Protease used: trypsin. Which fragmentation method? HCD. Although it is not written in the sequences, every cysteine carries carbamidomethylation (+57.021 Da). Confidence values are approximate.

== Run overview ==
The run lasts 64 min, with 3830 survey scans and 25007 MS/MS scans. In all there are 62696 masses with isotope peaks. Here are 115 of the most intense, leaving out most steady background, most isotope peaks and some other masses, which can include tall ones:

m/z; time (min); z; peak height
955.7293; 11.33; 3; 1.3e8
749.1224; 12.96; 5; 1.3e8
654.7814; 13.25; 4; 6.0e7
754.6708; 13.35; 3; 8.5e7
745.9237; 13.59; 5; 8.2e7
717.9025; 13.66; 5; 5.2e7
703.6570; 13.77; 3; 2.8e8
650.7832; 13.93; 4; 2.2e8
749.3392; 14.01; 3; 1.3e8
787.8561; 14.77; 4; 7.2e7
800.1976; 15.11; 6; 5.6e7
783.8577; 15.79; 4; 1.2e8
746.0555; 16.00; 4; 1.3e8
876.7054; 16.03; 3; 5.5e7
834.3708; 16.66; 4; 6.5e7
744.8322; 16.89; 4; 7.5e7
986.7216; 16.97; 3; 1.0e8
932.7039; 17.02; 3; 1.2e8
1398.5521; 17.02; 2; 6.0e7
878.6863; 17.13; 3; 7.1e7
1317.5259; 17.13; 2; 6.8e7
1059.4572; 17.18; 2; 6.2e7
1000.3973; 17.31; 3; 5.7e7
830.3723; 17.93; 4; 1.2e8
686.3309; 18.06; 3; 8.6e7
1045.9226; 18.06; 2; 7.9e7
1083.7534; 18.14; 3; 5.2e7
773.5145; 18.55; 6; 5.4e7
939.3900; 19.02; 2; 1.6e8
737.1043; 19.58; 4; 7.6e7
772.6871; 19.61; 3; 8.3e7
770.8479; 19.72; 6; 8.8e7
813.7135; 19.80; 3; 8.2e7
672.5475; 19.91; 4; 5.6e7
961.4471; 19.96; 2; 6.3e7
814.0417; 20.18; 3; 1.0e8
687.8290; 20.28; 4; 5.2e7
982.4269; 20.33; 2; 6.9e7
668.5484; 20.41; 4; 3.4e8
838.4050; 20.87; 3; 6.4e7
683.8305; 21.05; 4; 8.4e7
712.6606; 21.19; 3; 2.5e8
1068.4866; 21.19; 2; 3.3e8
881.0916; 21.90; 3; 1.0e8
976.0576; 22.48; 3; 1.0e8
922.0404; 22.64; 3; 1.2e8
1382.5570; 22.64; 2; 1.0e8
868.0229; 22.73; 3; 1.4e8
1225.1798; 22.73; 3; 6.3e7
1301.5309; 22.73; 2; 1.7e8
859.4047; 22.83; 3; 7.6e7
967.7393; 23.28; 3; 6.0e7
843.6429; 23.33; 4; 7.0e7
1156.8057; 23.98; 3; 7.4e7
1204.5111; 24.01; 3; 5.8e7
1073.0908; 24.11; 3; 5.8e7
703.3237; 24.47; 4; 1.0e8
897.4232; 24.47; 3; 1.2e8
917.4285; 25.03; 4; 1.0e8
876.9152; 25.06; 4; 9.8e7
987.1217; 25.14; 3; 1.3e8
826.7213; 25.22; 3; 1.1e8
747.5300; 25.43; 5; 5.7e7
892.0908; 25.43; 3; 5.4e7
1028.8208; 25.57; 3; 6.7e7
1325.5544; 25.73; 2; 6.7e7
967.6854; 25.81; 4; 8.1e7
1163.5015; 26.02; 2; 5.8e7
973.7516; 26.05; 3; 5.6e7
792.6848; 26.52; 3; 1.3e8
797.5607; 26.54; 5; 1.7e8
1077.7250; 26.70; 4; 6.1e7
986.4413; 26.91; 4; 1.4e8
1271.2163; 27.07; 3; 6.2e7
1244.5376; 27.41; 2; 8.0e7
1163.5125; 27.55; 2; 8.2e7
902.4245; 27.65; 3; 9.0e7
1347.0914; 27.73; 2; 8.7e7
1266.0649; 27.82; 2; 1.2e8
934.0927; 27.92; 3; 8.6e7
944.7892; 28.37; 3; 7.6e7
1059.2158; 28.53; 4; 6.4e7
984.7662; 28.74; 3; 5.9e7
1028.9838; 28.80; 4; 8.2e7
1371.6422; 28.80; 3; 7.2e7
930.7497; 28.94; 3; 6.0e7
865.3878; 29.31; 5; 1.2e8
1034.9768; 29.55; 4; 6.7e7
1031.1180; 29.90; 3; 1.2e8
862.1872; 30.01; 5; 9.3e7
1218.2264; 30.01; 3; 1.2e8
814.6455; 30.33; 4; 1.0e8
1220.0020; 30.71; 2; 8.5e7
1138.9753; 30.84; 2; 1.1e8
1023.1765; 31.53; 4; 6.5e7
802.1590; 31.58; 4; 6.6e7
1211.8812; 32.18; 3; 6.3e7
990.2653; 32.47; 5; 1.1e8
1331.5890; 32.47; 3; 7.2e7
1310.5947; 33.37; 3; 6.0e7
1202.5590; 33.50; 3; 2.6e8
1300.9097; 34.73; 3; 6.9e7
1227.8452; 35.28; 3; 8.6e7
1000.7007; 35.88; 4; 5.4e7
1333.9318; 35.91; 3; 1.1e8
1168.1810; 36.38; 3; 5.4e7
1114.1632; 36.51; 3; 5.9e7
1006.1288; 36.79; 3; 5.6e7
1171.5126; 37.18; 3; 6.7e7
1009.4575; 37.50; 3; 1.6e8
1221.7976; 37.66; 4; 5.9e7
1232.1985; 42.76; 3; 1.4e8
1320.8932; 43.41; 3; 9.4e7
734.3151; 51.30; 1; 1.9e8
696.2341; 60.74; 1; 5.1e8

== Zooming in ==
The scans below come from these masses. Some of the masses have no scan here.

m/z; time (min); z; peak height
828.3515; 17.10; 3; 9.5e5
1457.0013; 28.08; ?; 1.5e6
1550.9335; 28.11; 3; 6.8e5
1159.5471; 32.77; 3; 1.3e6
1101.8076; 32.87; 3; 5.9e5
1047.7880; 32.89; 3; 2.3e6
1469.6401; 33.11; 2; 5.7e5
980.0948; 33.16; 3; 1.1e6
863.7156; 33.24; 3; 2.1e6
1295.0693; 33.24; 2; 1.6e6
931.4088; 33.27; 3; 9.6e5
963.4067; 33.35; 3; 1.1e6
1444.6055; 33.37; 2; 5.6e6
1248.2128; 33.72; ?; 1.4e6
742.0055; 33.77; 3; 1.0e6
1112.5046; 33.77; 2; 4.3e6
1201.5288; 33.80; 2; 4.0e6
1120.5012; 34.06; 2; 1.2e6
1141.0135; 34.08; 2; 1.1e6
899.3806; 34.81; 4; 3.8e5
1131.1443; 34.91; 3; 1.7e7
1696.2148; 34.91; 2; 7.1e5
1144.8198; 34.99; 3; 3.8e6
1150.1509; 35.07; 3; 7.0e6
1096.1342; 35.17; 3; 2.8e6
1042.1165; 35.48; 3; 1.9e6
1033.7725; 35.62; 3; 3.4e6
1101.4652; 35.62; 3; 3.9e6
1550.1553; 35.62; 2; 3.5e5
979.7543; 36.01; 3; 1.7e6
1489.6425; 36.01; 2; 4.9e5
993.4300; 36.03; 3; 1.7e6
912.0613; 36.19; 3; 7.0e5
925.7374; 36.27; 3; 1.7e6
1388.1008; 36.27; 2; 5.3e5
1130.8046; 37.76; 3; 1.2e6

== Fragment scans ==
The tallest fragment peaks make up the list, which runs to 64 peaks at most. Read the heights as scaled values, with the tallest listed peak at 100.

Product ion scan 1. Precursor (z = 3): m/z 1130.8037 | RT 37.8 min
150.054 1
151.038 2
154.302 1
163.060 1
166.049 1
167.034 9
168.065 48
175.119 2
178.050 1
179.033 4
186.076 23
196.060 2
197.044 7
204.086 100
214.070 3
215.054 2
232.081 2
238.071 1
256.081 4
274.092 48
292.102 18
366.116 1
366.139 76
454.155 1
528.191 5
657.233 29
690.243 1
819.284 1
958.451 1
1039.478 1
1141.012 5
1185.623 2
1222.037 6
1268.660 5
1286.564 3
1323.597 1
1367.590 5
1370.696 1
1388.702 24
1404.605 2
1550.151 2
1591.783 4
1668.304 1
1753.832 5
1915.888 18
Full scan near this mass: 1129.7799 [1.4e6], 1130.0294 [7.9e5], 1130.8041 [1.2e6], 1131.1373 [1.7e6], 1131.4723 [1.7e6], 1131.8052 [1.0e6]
Likeliest peptide: no confident match

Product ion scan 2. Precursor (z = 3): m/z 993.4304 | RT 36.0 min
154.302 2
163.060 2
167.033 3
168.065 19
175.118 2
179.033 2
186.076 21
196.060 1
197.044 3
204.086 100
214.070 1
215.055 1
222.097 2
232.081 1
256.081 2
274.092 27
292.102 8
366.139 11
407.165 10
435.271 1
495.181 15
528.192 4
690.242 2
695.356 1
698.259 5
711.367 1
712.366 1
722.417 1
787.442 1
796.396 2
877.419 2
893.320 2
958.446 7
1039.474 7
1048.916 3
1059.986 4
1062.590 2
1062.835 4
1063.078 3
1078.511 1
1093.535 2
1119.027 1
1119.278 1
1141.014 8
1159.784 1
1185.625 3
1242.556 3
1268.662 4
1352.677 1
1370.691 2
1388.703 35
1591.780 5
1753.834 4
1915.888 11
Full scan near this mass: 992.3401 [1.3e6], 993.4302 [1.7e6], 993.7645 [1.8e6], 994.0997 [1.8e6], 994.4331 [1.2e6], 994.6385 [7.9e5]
Likeliest peptide: SYN[Glycan:HexNAc5Hex3NeuAc1]VTSVLFR - 0.90
Fragment assignments: 168.065 [HexNAc-2H2O oxonium]; 175.118 [y1]; 186.076 [HexNAc-H2O oxonium]; 204.086 [HexNAc oxonium]; 274.092 [NeuAc-H2O oxonium]; 292.102 [NeuAc oxonium]; 366.139 [HexHexNAc oxonium]; 435.271 [y3]; 528.192 [Hex2HexNAc oxonium]; 722.417 [y6]; 796.396 [Y2++]; 877.419 [Y3++]; 958.446 [Y4++]; 1039.474 [Y5++]; 1185.625 [Y0]; 1388.703 [Y1]; 1591.780 [Y2]; 1753.834 [Y3]; 1915.888 [Y4]

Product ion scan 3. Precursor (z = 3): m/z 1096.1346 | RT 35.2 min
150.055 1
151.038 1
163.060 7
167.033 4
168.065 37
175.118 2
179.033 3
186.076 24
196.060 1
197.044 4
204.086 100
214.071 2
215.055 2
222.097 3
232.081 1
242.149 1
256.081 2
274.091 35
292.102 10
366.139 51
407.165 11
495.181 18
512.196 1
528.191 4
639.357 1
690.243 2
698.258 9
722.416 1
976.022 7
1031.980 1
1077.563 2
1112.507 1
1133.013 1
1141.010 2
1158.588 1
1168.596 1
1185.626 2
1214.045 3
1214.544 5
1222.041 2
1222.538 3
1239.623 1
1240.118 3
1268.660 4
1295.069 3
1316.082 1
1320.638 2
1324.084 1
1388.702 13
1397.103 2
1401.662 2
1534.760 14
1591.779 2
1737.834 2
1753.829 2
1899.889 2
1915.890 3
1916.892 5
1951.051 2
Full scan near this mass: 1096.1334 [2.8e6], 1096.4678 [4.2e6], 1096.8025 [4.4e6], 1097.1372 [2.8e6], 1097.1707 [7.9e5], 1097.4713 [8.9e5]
Likeliest peptide: SYN[Glycan:HexNAc5Hex4Fuc1NeuAc1]VTSVLFR - 0.90
Fragment assignments: 168.065 [HexNAc-2H2O oxonium]; 175.118 [y1]; 186.076 [HexNAc-H2O oxonium]; 204.086 [HexNAc oxonium]; 274.091 [NeuAc-H2O oxonium]; 292.102 [NeuAc oxonium]; 366.139 [HexHexNAc oxonium]; 512.196 [HexHexNAcFuc oxonium]; 528.191 [Hex2HexNAc oxonium]; 722.416 [y6]; 1185.626 [Y0]; 1388.702 [Y1]; 1534.760 [Y1+Fuc]; 1591.779 [Y2]; 1737.834 [Y2+Fuc]; 1753.829 [Y3]; 1915.890 [Y4]; 1916.892 [Y4 13C]

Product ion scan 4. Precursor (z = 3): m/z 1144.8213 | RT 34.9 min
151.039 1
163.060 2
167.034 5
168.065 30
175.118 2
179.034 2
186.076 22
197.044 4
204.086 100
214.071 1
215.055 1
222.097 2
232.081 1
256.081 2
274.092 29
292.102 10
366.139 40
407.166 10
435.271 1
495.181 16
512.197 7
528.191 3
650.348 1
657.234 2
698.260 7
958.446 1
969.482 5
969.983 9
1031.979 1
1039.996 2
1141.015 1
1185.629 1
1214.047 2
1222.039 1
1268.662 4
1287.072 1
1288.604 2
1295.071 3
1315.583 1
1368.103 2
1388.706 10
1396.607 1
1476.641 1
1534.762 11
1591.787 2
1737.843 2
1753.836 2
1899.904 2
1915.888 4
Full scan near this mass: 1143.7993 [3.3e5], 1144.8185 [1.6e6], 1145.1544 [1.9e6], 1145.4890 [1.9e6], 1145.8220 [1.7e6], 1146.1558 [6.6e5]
Likeliest peptide: SYNVTSVLFR carrying about 2247 Da of N-glycan of unsettled composition - 0.90
Fragment assignments: 168.065 [HexNAc-2H2O oxonium]; 175.118 [y1]; 186.076 [HexNAc-H2O oxonium]; 204.086 [HexNAc oxonium]; 274.092 [NeuAc-H2O oxonium]; 292.102 [NeuAc oxonium]; 366.139 [HexHexNAc oxonium]; 435.271 [y3]; 512.197 [HexHexNAcFuc oxonium]; 528.191 [Hex2HexNAc oxonium]; 657.234 [HexHexNAcNeuAc oxonium]; 958.446 [Y4++]; 1185.629 [Y0]; 1388.706 [Y1]; 1534.762 [Y1+Fuc]; 1591.787 [Y2]; 1737.843 [Y2+Fuc]; 1753.836 [Y3]; 1915.888 [Y4]

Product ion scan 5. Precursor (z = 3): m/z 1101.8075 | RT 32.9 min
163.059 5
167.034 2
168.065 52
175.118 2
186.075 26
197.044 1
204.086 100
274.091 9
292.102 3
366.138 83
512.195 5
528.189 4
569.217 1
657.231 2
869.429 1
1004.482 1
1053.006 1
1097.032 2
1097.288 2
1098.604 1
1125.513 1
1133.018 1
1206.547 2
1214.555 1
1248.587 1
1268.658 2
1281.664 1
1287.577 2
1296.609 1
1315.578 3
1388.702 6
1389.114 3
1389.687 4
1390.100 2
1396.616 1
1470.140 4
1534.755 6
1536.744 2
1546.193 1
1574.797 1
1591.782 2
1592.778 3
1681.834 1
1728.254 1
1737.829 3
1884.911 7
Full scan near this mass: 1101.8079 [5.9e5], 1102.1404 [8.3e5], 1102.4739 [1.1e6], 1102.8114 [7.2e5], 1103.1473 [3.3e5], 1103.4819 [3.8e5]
Likeliest peptide: SYNVTSVLFR, glycosylated (about 2118 Da of glycan, composition uncertain) - 0.90
Fragment assignments: 168.065 [HexNAc-2H2O oxonium]; 175.118 [y1]; 186.075 [HexNAc-H2O oxonium]; 204.086 [HexNAc oxonium]; 366.138 [HexHexNAc oxonium]; 512.195 [HexHexNAcFuc oxonium]; 528.189 [Hex2HexNAc oxonium]; 869.429 [Y2+Fuc++]; 1098.604 [y9]; 1388.702 [Y1]; 1534.755 [Y1+Fuc]; 1591.782 [Y2]; 1592.778 [Y2 13C]; 1737.829 [Y2+Fuc]

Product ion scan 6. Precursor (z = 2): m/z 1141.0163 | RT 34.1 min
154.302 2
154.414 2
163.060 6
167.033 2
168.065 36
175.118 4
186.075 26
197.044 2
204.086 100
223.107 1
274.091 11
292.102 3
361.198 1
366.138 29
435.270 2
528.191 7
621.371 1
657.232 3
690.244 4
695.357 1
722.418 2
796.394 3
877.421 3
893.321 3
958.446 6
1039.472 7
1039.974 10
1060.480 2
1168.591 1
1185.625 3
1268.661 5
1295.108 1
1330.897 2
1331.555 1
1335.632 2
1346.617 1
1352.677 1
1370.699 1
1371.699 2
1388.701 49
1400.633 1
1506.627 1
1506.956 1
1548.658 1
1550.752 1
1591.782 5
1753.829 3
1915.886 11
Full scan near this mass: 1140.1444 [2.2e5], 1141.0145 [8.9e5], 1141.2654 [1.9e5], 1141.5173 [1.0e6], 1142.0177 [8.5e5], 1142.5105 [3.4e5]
Likeliest peptide: SYNVTSVLFR, glycosylated (about 1095 Da of glycan, composition uncertain) - 0.90
Fragment assignments: 168.065 [HexNAc-2H2O oxonium]; 175.118 [y1]; 186.075 [HexNAc-H2O oxonium]; 204.086 [HexNAc oxonium]; 223.107 [a2]; 366.138 [HexHexNAc oxonium]; 435.270 [y3]; 528.191 [Hex2HexNAc oxonium]; 621.371 [y5]; 722.418 [y6]; 796.394 [Y2++]; 877.421 [Y3++]; 958.446 [Y4++]; 1039.472 [Y5++]; 1039.974 [Y5++ 13C]; 1185.625 [Y0]; 1388.701 [Y1]; 1591.782 [Y2]; 1753.829 [Y3]; 1915.886 [Y4]

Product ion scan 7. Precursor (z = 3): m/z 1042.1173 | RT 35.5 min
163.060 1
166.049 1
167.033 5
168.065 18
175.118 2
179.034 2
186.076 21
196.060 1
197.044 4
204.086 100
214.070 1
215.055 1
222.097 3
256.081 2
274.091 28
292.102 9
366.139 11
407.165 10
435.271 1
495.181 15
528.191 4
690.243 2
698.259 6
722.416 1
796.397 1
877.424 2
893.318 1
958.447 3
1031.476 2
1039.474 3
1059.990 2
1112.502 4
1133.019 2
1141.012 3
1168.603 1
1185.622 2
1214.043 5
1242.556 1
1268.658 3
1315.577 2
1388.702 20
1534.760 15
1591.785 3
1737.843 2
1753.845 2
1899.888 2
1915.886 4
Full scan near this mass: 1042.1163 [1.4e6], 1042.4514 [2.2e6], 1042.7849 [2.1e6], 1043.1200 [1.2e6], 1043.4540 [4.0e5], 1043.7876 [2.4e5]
Likeliest peptide: SYN[Glycan:HexNAc5Hex3Fuc1NeuAc1]VTSVLFR - 0.90
Fragment assignments: 168.065 [HexNAc-2H2O oxonium]; 175.118 [y1]; 186.076 [HexNAc-H2O oxonium]; 204.086 [HexNAc oxonium]; 274.091 [NeuAc-H2O oxonium]; 292.102 [NeuAc oxonium]; 366.139 [HexHexNAc oxonium]; 435.271 [y3]; 528.191 [Hex2HexNAc oxonium]; 722.416 [y6]; 796.397 [Y2++]; 877.424 [Y3++]; 958.447 [Y4++]; 1039.474 [Y5++]; 1185.622 [Y0]; 1388.702 [Y1]; 1534.760 [Y1+Fuc]; 1591.785 [Y2]; 1737.843 [Y2+Fuc]; 1753.845 [Y3]; 1915.886 [Y4]

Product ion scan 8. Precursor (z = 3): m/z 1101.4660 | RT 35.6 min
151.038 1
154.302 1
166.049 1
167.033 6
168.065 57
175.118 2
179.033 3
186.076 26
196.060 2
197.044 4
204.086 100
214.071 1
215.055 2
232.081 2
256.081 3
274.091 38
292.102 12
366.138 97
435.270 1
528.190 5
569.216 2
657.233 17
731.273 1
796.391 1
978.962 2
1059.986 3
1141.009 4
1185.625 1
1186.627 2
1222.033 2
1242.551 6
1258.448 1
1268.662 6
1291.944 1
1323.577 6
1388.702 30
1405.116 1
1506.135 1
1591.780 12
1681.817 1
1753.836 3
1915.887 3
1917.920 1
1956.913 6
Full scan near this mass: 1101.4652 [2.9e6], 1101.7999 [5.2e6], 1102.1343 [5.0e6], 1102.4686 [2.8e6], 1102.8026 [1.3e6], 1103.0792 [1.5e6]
Likeliest peptide: SYN[Glycan:HexNAc5Hex5NeuAc1]VTSVLFR - 0.90
Fragment assignments: 168.065 [HexNAc-2H2O oxonium]; 175.118 [y1]; 186.076 [HexNAc-H2O oxonium]; 204.086 [HexNAc oxonium]; 274.091 [NeuAc-H2O oxonium]; 292.102 [NeuAc oxonium]; 366.138 [HexHexNAc oxonium]; 435.270 [y3]; 528.190 [Hex2HexNAc oxonium]; 657.233 [HexHexNAcNeuAc oxonium]; 796.391 [Y2++]; 1185.625 [Y0]; 1186.627 [Y0 13C]; 1388.702 [Y1]; 1591.780 [Y2]; 1753.836 [Y3]; 1915.887 [Y4]

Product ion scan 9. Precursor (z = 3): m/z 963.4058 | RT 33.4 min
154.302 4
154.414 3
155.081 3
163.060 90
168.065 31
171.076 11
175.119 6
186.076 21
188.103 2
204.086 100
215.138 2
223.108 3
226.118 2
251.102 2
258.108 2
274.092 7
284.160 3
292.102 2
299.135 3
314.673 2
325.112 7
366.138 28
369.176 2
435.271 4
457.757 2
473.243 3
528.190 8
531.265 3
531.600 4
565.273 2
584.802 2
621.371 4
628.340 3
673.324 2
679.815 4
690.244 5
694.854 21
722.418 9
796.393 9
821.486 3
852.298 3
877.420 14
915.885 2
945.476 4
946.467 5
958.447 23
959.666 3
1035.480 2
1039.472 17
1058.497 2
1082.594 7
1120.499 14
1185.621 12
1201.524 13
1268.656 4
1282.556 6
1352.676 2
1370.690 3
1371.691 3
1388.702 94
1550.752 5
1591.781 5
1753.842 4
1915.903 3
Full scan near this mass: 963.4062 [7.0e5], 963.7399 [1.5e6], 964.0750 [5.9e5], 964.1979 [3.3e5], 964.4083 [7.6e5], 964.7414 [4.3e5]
Likeliest peptide: SYNVTSVLFR carrying about 1703 Da of N-glycan of unsettled composition - 0.90
Fragment assignments: 168.065 [HexNAc-2H2O oxonium]; 175.119 [y1]; 186.076 [HexNAc-H2O oxonium]; 204.086 [HexNAc oxonium]; 223.108 [a2]; 251.102 [b2]; 366.138 [HexHexNAc oxonium]; 435.271 [y3]; 528.190 [Hex2HexNAc oxonium]; 531.265 [Y2+++]; 531.600 [Y2+++ 13C]; 621.371 [y5]; 694.854 [Y1++]; 722.418 [y6]; 796.393 [Y2++]; 821.486 [y7]; 877.420 [Y3++]; 958.447 [Y4++]; 1039.472 [Y5++]; 1185.621 [Y0]; 1388.702 [Y1]; 1591.781 [Y2]; 1753.842 [Y3]; 1915.903 [Y4]

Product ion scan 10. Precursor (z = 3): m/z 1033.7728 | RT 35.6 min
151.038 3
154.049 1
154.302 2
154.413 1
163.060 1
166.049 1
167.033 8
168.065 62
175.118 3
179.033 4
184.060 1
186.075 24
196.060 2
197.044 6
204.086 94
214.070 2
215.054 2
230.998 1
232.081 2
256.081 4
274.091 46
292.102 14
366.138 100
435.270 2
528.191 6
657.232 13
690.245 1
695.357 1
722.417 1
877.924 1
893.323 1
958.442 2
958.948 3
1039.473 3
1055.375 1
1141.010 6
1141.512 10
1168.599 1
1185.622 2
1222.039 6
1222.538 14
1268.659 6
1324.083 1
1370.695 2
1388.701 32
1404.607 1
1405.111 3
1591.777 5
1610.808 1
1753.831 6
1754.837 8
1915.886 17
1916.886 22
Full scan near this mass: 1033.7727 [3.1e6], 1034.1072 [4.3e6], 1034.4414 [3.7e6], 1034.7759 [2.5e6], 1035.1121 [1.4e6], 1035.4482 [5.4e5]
Likeliest peptide: SYN[Glycan:HexNAc4Hex5NeuAc1]VTSVLFR - 0.90
Fragment assignments: 168.065 [HexNAc-2H2O oxonium]; 175.118 [y1]; 186.075 [HexNAc-H2O oxonium]; 204.086 [HexNAc oxonium]; 274.091 [NeuAc-H2O oxonium]; 292.102 [NeuAc oxonium]; 366.138 [HexHexNAc oxonium]; 435.270 [y3]; 528.191 [Hex2HexNAc oxonium]; 657.232 [HexHexNAcNeuAc oxonium]; 722.417 [y6]; 958.442 [Y4++]; 958.948 [Y4++ 13C]; 1039.473 [Y5++]; 1185.622 [Y0]; 1388.701 [Y1]; 1591.777 [Y2]; 1753.831 [Y3]; 1754.837 [Y3 13C]; 1915.886 [Y4]; 1916.886 [Y4 13C]

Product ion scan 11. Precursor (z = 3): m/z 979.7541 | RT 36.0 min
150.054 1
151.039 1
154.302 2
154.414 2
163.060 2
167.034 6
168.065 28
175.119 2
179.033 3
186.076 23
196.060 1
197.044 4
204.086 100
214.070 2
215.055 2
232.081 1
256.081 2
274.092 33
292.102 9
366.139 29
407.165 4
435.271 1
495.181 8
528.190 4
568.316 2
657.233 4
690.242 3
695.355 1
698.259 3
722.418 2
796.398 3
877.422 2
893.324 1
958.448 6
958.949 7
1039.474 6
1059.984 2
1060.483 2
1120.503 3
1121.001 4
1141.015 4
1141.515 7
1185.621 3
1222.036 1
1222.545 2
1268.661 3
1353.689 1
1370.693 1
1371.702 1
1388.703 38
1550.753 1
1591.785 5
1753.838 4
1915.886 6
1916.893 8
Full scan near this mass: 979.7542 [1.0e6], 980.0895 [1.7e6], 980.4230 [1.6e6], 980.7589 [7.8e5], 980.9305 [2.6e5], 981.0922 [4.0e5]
Likeliest peptide: SYN[Glycan:HexNAc4Hex4NeuAc1]VTSVLFR - 0.90
Fragment assignments: 168.065 [HexNAc-2H2O oxonium]; 175.119 [y1]; 186.076 [HexNAc-H2O oxonium]; 204.086 [HexNAc oxonium]; 274.092 [NeuAc-H2O oxonium]; 292.102 [NeuAc oxonium]; 366.139 [HexHexNAc oxonium]; 435.271 [y3]; 528.190 [Hex2HexNAc oxonium]; 657.233 [HexHexNAcNeuAc oxonium]; 722.418 [y6]; 796.398 [Y2++]; 877.422 [Y3++]; 958.448 [Y4++]; 958.949 [Y4++ 13C]; 1039.474 [Y5++]; 1185.621 [Y0]; 1388.703 [Y1]; 1591.785 [Y2]; 1753.838 [Y3]; 1915.886 [Y4]; 1916.893 [Y4 13C]

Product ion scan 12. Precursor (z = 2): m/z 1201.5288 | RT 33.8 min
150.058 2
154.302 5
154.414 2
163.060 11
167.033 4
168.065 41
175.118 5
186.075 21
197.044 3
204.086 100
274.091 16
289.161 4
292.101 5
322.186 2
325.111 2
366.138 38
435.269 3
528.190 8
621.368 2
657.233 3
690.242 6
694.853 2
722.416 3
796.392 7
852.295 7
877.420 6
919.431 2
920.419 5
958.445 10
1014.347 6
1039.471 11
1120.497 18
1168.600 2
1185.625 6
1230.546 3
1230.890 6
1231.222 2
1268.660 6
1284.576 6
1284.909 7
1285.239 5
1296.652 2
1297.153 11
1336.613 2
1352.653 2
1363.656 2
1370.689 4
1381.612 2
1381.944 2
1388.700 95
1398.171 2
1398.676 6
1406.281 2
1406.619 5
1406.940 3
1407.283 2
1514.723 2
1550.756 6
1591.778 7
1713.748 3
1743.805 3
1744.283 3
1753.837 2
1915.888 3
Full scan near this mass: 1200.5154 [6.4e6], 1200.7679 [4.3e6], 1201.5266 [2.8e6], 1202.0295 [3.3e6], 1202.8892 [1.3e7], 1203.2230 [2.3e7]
Likeliest peptide: SYNVTSVLFR plus an N-glycan near 1216 Da; its composition is open - 0.90
Fragment assignments: 168.065 [HexNAc-2H2O oxonium]; 175.118 [y1]; 186.075 [HexNAc-H2O oxonium]; 204.086 [HexNAc oxonium]; 322.186 [y2]; 366.138 [HexHexNAc oxonium]; 435.269 [y3]; 528.190 [Hex2HexNAc oxonium]; 621.368 [y5]; 694.853 [Y1++]; 722.416 [y6]; 796.392 [Y2++]; 877.420 [Y3++]; 958.445 [Y4++]; 1039.471 [Y5++]; 1185.625 [Y0]; 1388.700 [Y1]; 1591.778 [Y2]; 1753.837 [Y3]; 1915.888 [Y4]

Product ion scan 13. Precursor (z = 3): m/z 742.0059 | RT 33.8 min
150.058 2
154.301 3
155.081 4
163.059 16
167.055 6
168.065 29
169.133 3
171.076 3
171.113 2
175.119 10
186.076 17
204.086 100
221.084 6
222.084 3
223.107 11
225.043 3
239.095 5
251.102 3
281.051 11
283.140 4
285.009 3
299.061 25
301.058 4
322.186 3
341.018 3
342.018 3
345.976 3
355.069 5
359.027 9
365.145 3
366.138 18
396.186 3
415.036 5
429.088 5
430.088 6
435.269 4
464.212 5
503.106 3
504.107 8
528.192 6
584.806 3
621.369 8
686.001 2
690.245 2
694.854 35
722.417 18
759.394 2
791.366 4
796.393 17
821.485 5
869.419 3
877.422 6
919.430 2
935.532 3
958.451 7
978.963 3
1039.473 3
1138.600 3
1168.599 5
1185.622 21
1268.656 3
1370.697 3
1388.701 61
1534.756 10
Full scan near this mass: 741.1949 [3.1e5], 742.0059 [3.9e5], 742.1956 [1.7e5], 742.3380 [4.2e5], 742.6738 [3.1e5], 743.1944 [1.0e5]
Likeliest peptide: SYN[Glycan:HexNAc2Hex3Fuc1]VTSVLFR - 0.90
Fragment assignments: 168.065 [HexNAc-2H2O oxonium]; 175.119 [y1]; 186.076 [HexNAc-H2O oxonium]; 204.086 [HexNAc oxonium]; 223.107 [a2]; 251.102 [b2]; 322.186 [y2]; 365.145 [b3]; 366.138 [HexHexNAc oxonium]; 435.269 [y3]; 464.212 [b4]; 528.192 [Hex2HexNAc oxonium]; 621.369 [y5]; 694.854 [Y1++]; 722.417 [y6]; 796.393 [Y2++]; 821.485 [y7]; 869.419 [Y2+Fuc++]; 877.422 [Y3++]; 935.532 [y8]; 958.451 [Y4++]; 1039.473 [Y5++]; 1185.622 [Y0]; 1388.701 [Y1]; 1534.756 [Y1+Fuc]

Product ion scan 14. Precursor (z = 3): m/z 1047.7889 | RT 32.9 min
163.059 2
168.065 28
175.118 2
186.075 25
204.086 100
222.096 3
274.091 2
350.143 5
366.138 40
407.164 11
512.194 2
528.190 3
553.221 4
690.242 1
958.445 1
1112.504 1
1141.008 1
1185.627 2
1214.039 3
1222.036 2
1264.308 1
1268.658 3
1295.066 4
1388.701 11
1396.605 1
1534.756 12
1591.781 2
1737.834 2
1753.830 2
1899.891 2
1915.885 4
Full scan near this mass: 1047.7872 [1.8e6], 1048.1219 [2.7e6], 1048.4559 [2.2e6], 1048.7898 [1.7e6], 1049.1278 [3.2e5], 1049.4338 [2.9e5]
Likeliest peptide: no peptide assigned

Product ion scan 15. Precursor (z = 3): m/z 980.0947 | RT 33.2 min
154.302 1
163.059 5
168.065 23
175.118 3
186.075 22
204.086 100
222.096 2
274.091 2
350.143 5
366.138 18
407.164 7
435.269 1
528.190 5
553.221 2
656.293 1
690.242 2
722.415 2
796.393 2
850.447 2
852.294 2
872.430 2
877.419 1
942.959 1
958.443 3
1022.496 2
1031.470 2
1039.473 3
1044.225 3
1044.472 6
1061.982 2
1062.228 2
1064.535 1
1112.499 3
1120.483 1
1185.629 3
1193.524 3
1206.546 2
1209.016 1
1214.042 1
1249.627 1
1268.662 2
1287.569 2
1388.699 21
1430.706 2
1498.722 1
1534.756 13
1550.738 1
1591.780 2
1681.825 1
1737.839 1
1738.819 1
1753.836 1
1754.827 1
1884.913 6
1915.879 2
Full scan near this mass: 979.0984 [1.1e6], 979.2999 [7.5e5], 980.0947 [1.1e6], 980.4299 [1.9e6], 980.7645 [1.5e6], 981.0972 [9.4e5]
Likeliest peptide: SYNVTSVLFR with an N-glycan of about 1753 Da, composition not settled - 0.90
Fragment assignments: 168.065 [HexNAc-2H2O oxonium]; 175.118 [y1]; 186.075 [HexNAc-H2O oxonium]; 204.086 [HexNAc oxonium]; 366.138 [HexHexNAc oxonium]; 435.269 [y3]; 528.190 [Hex2HexNAc oxonium]; 722.415 [y6]; 796.393 [Y2++]; 877.419 [Y3++]; 958.443 [Y4++]; 1039.473 [Y5++]; 1185.629 [Y0]; 1388.699 [Y1]; 1534.756 [Y1+Fuc]; 1591.780 [Y2]; 1737.839 [Y2+Fuc]; 1753.836 [Y3]; 1754.827 [Y3 13C]; 1915.879 [Y4]

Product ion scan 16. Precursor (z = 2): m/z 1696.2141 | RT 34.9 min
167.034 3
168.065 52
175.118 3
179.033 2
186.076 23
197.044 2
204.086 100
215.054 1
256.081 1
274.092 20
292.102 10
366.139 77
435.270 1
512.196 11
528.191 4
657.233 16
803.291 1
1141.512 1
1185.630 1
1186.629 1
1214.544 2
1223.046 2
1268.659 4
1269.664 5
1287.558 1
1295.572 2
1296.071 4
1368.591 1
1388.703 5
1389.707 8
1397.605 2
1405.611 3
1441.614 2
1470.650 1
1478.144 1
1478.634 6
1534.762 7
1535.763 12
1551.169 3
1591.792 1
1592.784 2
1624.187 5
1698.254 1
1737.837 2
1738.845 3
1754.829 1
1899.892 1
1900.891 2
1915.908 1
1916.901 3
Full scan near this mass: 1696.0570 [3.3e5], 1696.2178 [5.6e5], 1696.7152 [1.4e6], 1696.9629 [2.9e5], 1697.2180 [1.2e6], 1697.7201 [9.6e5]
Likeliest peptide: SYNVTSVLFR carrying about 2206 Da of N-glycan of unsettled composition - 0.90
Fragment assignments: 168.065 [HexNAc-2H2O oxonium]; 175.118 [y1]; 186.076 [HexNAc-H2O oxonium]; 204.086 [HexNAc oxonium]; 274.092 [NeuAc-H2O oxonium]; 292.102 [NeuAc oxonium]; 366.139 [HexHexNAc oxonium]; 435.270 [y3]; 512.196 [HexHexNAcFuc oxonium]; 528.191 [Hex2HexNAc oxonium]; 657.233 [HexHexNAcNeuAc oxonium]; 1185.630 [Y0]; 1186.629 [Y0 13C]; 1388.703 [Y1]; 1389.707 [Y1 13C]; 1534.762 [Y1+Fuc]; 1535.763 [Y1+Fuc 13C]; 1591.792 [Y2]; 1592.784 [Y2 13C]; 1737.837 [Y2+Fuc]; 1738.845 [Y2+Fuc 13C]; 1915.908 [Y4]; 1916.901 [Y4 13C]

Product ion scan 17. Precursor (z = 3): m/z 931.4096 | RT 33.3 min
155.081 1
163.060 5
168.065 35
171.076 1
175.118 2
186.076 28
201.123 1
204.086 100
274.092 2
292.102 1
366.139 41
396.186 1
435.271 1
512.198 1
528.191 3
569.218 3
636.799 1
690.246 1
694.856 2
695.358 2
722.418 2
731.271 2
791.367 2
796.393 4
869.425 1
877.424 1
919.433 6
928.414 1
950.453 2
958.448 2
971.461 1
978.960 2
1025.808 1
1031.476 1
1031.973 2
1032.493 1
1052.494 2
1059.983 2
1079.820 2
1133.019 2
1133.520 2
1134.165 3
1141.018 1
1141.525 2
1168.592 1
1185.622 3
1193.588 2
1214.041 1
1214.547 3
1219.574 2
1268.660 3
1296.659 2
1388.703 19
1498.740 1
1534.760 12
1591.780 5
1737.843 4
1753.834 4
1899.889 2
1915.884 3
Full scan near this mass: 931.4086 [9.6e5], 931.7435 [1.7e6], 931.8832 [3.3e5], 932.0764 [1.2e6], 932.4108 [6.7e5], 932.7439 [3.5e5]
Likeliest peptide: SYNVTSVLFR with an N-glycan of about 1607 Da, composition not settled - 0.90
Fragment assignments: 168.065 [HexNAc-2H2O oxonium]; 175.118 [y1]; 186.076 [HexNAc-H2O oxonium]; 201.123 [int. VT]; 204.086 [HexNAc oxonium]; 366.139 [HexHexNAc oxonium]; 435.271 [y3]; 512.198 [HexHexNAcFuc oxonium]; 528.191 [Hex2HexNAc oxonium]; 694.856 [Y1++]; 695.358 [Y1++ 13C]; 722.418 [y6]; 796.393 [Y2++]; 869.425 [Y2+Fuc++]; 877.424 [Y3++]; 958.448 [Y4++]; 1185.622 [Y0]; 1388.703 [Y1]; 1534.760 [Y1+Fuc]; 1591.780 [Y2]; 1737.843 [Y2+Fuc]; 1753.834 [Y3]; 1915.884 [Y4]

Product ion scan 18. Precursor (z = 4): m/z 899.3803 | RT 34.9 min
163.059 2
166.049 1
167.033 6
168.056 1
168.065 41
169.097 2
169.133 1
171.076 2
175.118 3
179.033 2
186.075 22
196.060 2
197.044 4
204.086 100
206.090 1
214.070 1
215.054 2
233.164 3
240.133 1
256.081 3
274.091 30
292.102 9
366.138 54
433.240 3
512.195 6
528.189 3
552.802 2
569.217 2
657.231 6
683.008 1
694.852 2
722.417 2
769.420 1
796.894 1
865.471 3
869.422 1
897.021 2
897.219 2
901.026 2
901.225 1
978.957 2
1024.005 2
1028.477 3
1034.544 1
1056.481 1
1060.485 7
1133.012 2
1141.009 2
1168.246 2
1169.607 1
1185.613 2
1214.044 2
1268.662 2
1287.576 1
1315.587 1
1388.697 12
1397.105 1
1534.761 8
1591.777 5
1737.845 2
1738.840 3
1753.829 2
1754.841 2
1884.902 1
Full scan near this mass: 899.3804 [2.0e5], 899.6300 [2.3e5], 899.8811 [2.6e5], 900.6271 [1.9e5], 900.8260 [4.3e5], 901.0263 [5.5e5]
Likeliest peptide: SYNVTSVLFR carrying about 2409 Da of N-glycan of unsettled composition - 0.90
Fragment assignments: 168.065 [HexNAc-2H2O oxonium]; 175.118 [y1]; 186.075 [HexNAc-H2O oxonium]; 204.086 [HexNAc oxonium]; 274.091 [NeuAc-H2O oxonium]; 292.102 [NeuAc oxonium]; 366.138 [HexHexNAc oxonium]; 512.195 [HexHexNAcFuc oxonium]; 528.189 [Hex2HexNAc oxonium]; 657.231 [HexHexNAcNeuAc oxonium]; 694.852 [Y1++]; 722.417 [y6]; 869.422 [Y2+Fuc++]; 1185.613 [Y0]; 1388.697 [Y1]; 1534.761 [Y1+Fuc]; 1591.777 [Y2]; 1737.845 [Y2+Fuc]; 1738.840 [Y2+Fuc 13C]; 1753.829 [Y3]; 1754.841 [Y3 13C]

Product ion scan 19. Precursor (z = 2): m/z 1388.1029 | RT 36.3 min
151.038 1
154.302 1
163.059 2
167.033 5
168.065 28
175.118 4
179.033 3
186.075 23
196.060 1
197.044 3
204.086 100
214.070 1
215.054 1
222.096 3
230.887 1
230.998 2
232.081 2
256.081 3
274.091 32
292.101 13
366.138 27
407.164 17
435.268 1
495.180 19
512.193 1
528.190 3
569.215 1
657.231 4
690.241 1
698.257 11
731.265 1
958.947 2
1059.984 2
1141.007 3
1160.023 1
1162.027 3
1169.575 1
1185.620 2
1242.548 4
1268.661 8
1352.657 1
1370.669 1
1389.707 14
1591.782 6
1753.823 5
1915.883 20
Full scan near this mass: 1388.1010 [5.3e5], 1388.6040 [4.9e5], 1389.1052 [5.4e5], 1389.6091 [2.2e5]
Likeliest peptide: SYNVTSVLFR, glycosylated (about 1590 Da of glycan, composition uncertain) - 0.90
Fragment assignments: 168.065 [HexNAc-2H2O oxonium]; 175.118 [y1]; 186.075 [HexNAc-H2O oxonium]; 204.086 [HexNAc oxonium]; 274.091 [NeuAc-H2O oxonium]; 292.101 [NeuAc oxonium]; 366.138 [HexHexNAc oxonium]; 435.268 [y3]; 528.190 [Hex2HexNAc oxonium]; 657.231 [HexHexNAcNeuAc oxonium]; 1185.620 [Y0]; 1591.782 [Y2]; 1753.823 [Y3]; 1915.883 [Y4]

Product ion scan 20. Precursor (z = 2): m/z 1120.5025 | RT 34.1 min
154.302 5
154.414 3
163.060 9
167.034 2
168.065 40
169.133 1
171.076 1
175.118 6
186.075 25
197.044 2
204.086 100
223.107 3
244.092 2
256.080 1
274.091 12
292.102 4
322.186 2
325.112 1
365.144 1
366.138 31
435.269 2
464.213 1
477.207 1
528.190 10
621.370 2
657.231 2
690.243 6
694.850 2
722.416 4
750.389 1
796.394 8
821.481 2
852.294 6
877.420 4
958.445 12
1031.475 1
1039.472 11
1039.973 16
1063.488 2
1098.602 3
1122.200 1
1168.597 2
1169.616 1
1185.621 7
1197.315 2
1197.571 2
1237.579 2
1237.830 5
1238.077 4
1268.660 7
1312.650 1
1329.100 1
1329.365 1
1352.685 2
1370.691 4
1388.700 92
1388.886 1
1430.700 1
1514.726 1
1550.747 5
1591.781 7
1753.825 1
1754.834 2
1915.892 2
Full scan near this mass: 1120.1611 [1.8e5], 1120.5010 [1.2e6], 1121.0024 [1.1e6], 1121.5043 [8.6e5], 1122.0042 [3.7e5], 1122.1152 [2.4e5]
Likeliest peptide: SYNVTSVLFR, glycosylated (about 1054 Da of glycan, composition uncertain) - 0.90
Fragment assignments: 168.065 [HexNAc-2H2O oxonium]; 175.118 [y1]; 186.075 [HexNAc-H2O oxonium]; 204.086 [HexNAc oxonium]; 223.107 [a2]; 322.186 [y2]; 365.144 [b3]; 366.138 [HexHexNAc oxonium]; 435.269 [y3]; 464.213 [b4]; 528.190 [Hex2HexNAc oxonium]; 621.370 [y5]; 694.850 [Y1++]; 722.416 [y6]; 796.394 [Y2++]; 821.481 [y7]; 877.420 [Y3++]; 958.445 [Y4++]; 1039.472 [Y5++]; 1039.973 [Y5++ 13C]; 1185.621 [Y0]; 1388.700 [Y1]; 1591.781 [Y2]; 1753.825 [Y3]; 1754.834 [Y3 13C]; 1915.892 [Y4]

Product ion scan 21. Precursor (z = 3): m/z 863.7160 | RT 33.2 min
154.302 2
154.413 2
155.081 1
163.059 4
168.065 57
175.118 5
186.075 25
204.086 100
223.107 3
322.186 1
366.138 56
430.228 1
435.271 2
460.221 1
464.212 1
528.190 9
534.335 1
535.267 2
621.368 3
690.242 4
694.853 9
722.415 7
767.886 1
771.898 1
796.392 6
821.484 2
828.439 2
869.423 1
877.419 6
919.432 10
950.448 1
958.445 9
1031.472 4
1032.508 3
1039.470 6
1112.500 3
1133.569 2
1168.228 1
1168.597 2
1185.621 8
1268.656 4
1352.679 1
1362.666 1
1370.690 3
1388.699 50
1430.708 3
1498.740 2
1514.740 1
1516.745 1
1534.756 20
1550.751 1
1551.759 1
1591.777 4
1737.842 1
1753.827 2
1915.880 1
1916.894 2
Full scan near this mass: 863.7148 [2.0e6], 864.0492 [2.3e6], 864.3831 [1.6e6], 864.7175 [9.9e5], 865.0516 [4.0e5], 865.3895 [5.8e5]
Likeliest peptide: SYN[Glycan:HexNAc3Hex4Fuc1]VTSVLFR - 0.90
Fragment assignments: 168.065 [HexNAc-2H2O oxonium]; 175.118 [y1]; 186.075 [HexNAc-H2O oxonium]; 204.086 [HexNAc oxonium]; 223.107 [a2]; 322.186 [y2]; 366.138 [HexHexNAc oxonium]; 435.271 [y3]; 464.212 [b4]; 528.190 [Hex2HexNAc oxonium]; 534.335 [y4]; 621.368 [y5]; 694.853 [Y1++]; 722.415 [y6]; 767.886 [Y1+Fuc++]; 796.392 [Y2++]; 821.484 [y7]; 869.423 [Y2+Fuc++]; 877.419 [Y3++]; 958.445 [Y4++]; 1039.470 [Y5++]; 1185.621 [Y0]; 1388.699 [Y1]; 1534.756 [Y1+Fuc]; 1591.777 [Y2]; 1737.842 [Y2+Fuc]; 1753.827 [Y3]; 1915.880 [Y4]; 1916.894 [Y4 13C]

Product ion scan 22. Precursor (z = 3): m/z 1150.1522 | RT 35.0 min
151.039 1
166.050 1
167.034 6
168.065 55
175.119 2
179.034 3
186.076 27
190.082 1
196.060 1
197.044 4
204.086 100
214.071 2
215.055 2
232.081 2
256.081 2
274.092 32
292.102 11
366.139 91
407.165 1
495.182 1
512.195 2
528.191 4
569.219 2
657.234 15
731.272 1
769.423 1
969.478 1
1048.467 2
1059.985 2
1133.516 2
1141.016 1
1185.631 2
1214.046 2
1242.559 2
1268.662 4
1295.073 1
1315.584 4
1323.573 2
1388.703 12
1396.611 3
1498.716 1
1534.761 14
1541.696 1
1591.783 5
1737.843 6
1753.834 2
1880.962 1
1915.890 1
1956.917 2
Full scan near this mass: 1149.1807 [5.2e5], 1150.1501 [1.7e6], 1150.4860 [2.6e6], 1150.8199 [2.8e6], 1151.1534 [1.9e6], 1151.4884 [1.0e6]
Likeliest peptide: no confident match

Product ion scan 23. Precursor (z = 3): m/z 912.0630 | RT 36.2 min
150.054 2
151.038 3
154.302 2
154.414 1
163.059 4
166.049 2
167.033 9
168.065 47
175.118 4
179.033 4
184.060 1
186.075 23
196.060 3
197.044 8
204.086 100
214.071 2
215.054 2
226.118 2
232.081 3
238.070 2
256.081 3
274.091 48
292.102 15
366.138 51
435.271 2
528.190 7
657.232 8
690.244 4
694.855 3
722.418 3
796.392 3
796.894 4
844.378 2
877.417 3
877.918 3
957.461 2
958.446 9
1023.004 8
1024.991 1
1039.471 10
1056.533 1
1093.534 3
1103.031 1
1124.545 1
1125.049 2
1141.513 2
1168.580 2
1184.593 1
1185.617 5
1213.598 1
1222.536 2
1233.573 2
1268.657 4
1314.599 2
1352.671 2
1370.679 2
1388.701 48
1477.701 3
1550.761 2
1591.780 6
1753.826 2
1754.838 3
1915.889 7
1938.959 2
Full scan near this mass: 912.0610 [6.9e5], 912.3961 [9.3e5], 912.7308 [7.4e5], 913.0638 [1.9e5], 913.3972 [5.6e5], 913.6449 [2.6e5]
Likeliest peptide: SYN[Glycan:HexNAc3Hex4NeuAc1]VTSVLFR - 0.90
Fragment assignments: 168.065 [HexNAc-2H2O oxonium]; 175.118 [y1]; 186.075 [HexNAc-H2O oxonium]; 204.086 [HexNAc oxonium]; 274.091 [NeuAc-H2O oxonium]; 292.102 [NeuAc oxonium]; 366.138 [HexHexNAc oxonium]; 435.271 [y3]; 528.190 [Hex2HexNAc oxonium]; 657.232 [HexHexNAcNeuAc oxonium]; 694.855 [Y1++]; 722.418 [y6]; 796.392 [Y2++]; 796.894 [Y2++ 13C]; 877.417 [Y3++]; 877.918 [Y3++ 13C]; 958.446 [Y4++]; 1039.471 [Y5++]; 1185.617 [Y0]; 1388.701 [Y1]; 1591.780 [Y2]; 1753.826 [Y3]; 1754.838 [Y3 13C]; 1915.889 [Y4]

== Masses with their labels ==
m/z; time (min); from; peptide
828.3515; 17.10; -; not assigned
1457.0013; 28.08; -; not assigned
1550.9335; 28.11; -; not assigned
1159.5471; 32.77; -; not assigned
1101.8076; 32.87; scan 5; SYNVTSVLFR plus an N-glycan near 2118 Da; its composition is open
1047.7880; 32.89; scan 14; not assigned
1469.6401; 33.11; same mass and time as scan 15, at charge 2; SYNVTSVLFR carrying about 1753 Da of N-glycan of unsettled composition
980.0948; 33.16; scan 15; SYNVTSVLFR plus an N-glycan near 1753 Da; its composition is open
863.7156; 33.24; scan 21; SYN[Glycan:HexNAc3Hex4Fuc1]VTSVLFR
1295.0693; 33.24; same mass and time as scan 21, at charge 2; SYN[Glycan:HexNAc3Hex4Fuc1]VTSVLFR
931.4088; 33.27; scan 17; SYNVTSVLFR with an N-glycan of about 1607 Da, composition not settled
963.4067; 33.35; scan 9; SYNVTSVLFR plus an N-glycan near 1703 Da; its composition is open
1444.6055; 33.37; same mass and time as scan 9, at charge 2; SYNVTSVLFR carrying about 1703 Da of N-glycan of unsettled composition
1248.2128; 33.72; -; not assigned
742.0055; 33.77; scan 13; SYN[Glycan:HexNAc2Hex3Fuc1]VTSVLFR
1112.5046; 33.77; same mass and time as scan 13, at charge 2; SYN[Glycan:HexNAc2Hex3Fuc1]VTSVLFR
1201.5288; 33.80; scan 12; SYNVTSVLFR carrying about 1216 Da of N-glycan of unsettled composition
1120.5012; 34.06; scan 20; SYNVTSVLFR carrying about 1054 Da of N-glycan of unsettled composition
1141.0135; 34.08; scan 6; SYNVTSVLFR with an N-glycan of about 1095 Da, composition not settled
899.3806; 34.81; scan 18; SYNVTSVLFR, glycosylated (about 2409 Da of glycan, composition uncertain)
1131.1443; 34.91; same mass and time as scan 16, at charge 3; SYNVTSVLFR plus an N-glycan near 2206 Da; its composition is open
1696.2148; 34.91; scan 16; SYNVTSVLFR with an N-glycan of about 2206 Da, composition not settled
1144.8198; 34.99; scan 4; SYNVTSVLFR plus an N-glycan near 2247 Da; its composition is open
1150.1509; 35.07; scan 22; not assigned
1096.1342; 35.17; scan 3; SYN[Glycan:HexNAc5Hex4Fuc1NeuAc1]VTSVLFR
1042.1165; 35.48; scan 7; SYN[Glycan:HexNAc5Hex3Fuc1NeuAc1]VTSVLFR
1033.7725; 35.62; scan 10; SYN[Glycan:HexNAc4Hex5NeuAc1]VTSVLFR
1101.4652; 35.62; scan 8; SYN[Glycan:HexNAc5Hex5NeuAc1]VTSVLFR
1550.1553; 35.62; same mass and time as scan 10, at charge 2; SYN[Glycan:HexNAc4Hex5NeuAc1]VTSVLFR
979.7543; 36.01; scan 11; SYN[Glycan:HexNAc4Hex4NeuAc1]VTSVLFR
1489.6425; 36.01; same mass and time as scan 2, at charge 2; SYN[Glycan:HexNAc5Hex3NeuAc1]VTSVLFR
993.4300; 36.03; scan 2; SYN[Glycan:HexNAc5Hex3NeuAc1]VTSVLFR
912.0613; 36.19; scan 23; SYN[Glycan:HexNAc3Hex4NeuAc1]VTSVLFR
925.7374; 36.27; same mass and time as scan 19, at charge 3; SYNVTSVLFR carrying about 1590 Da of N-glycan of unsettled composition
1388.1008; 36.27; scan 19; SYNVTSVLFR with an N-glycan of about 1590 Da, composition not settled
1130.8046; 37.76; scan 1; not assigned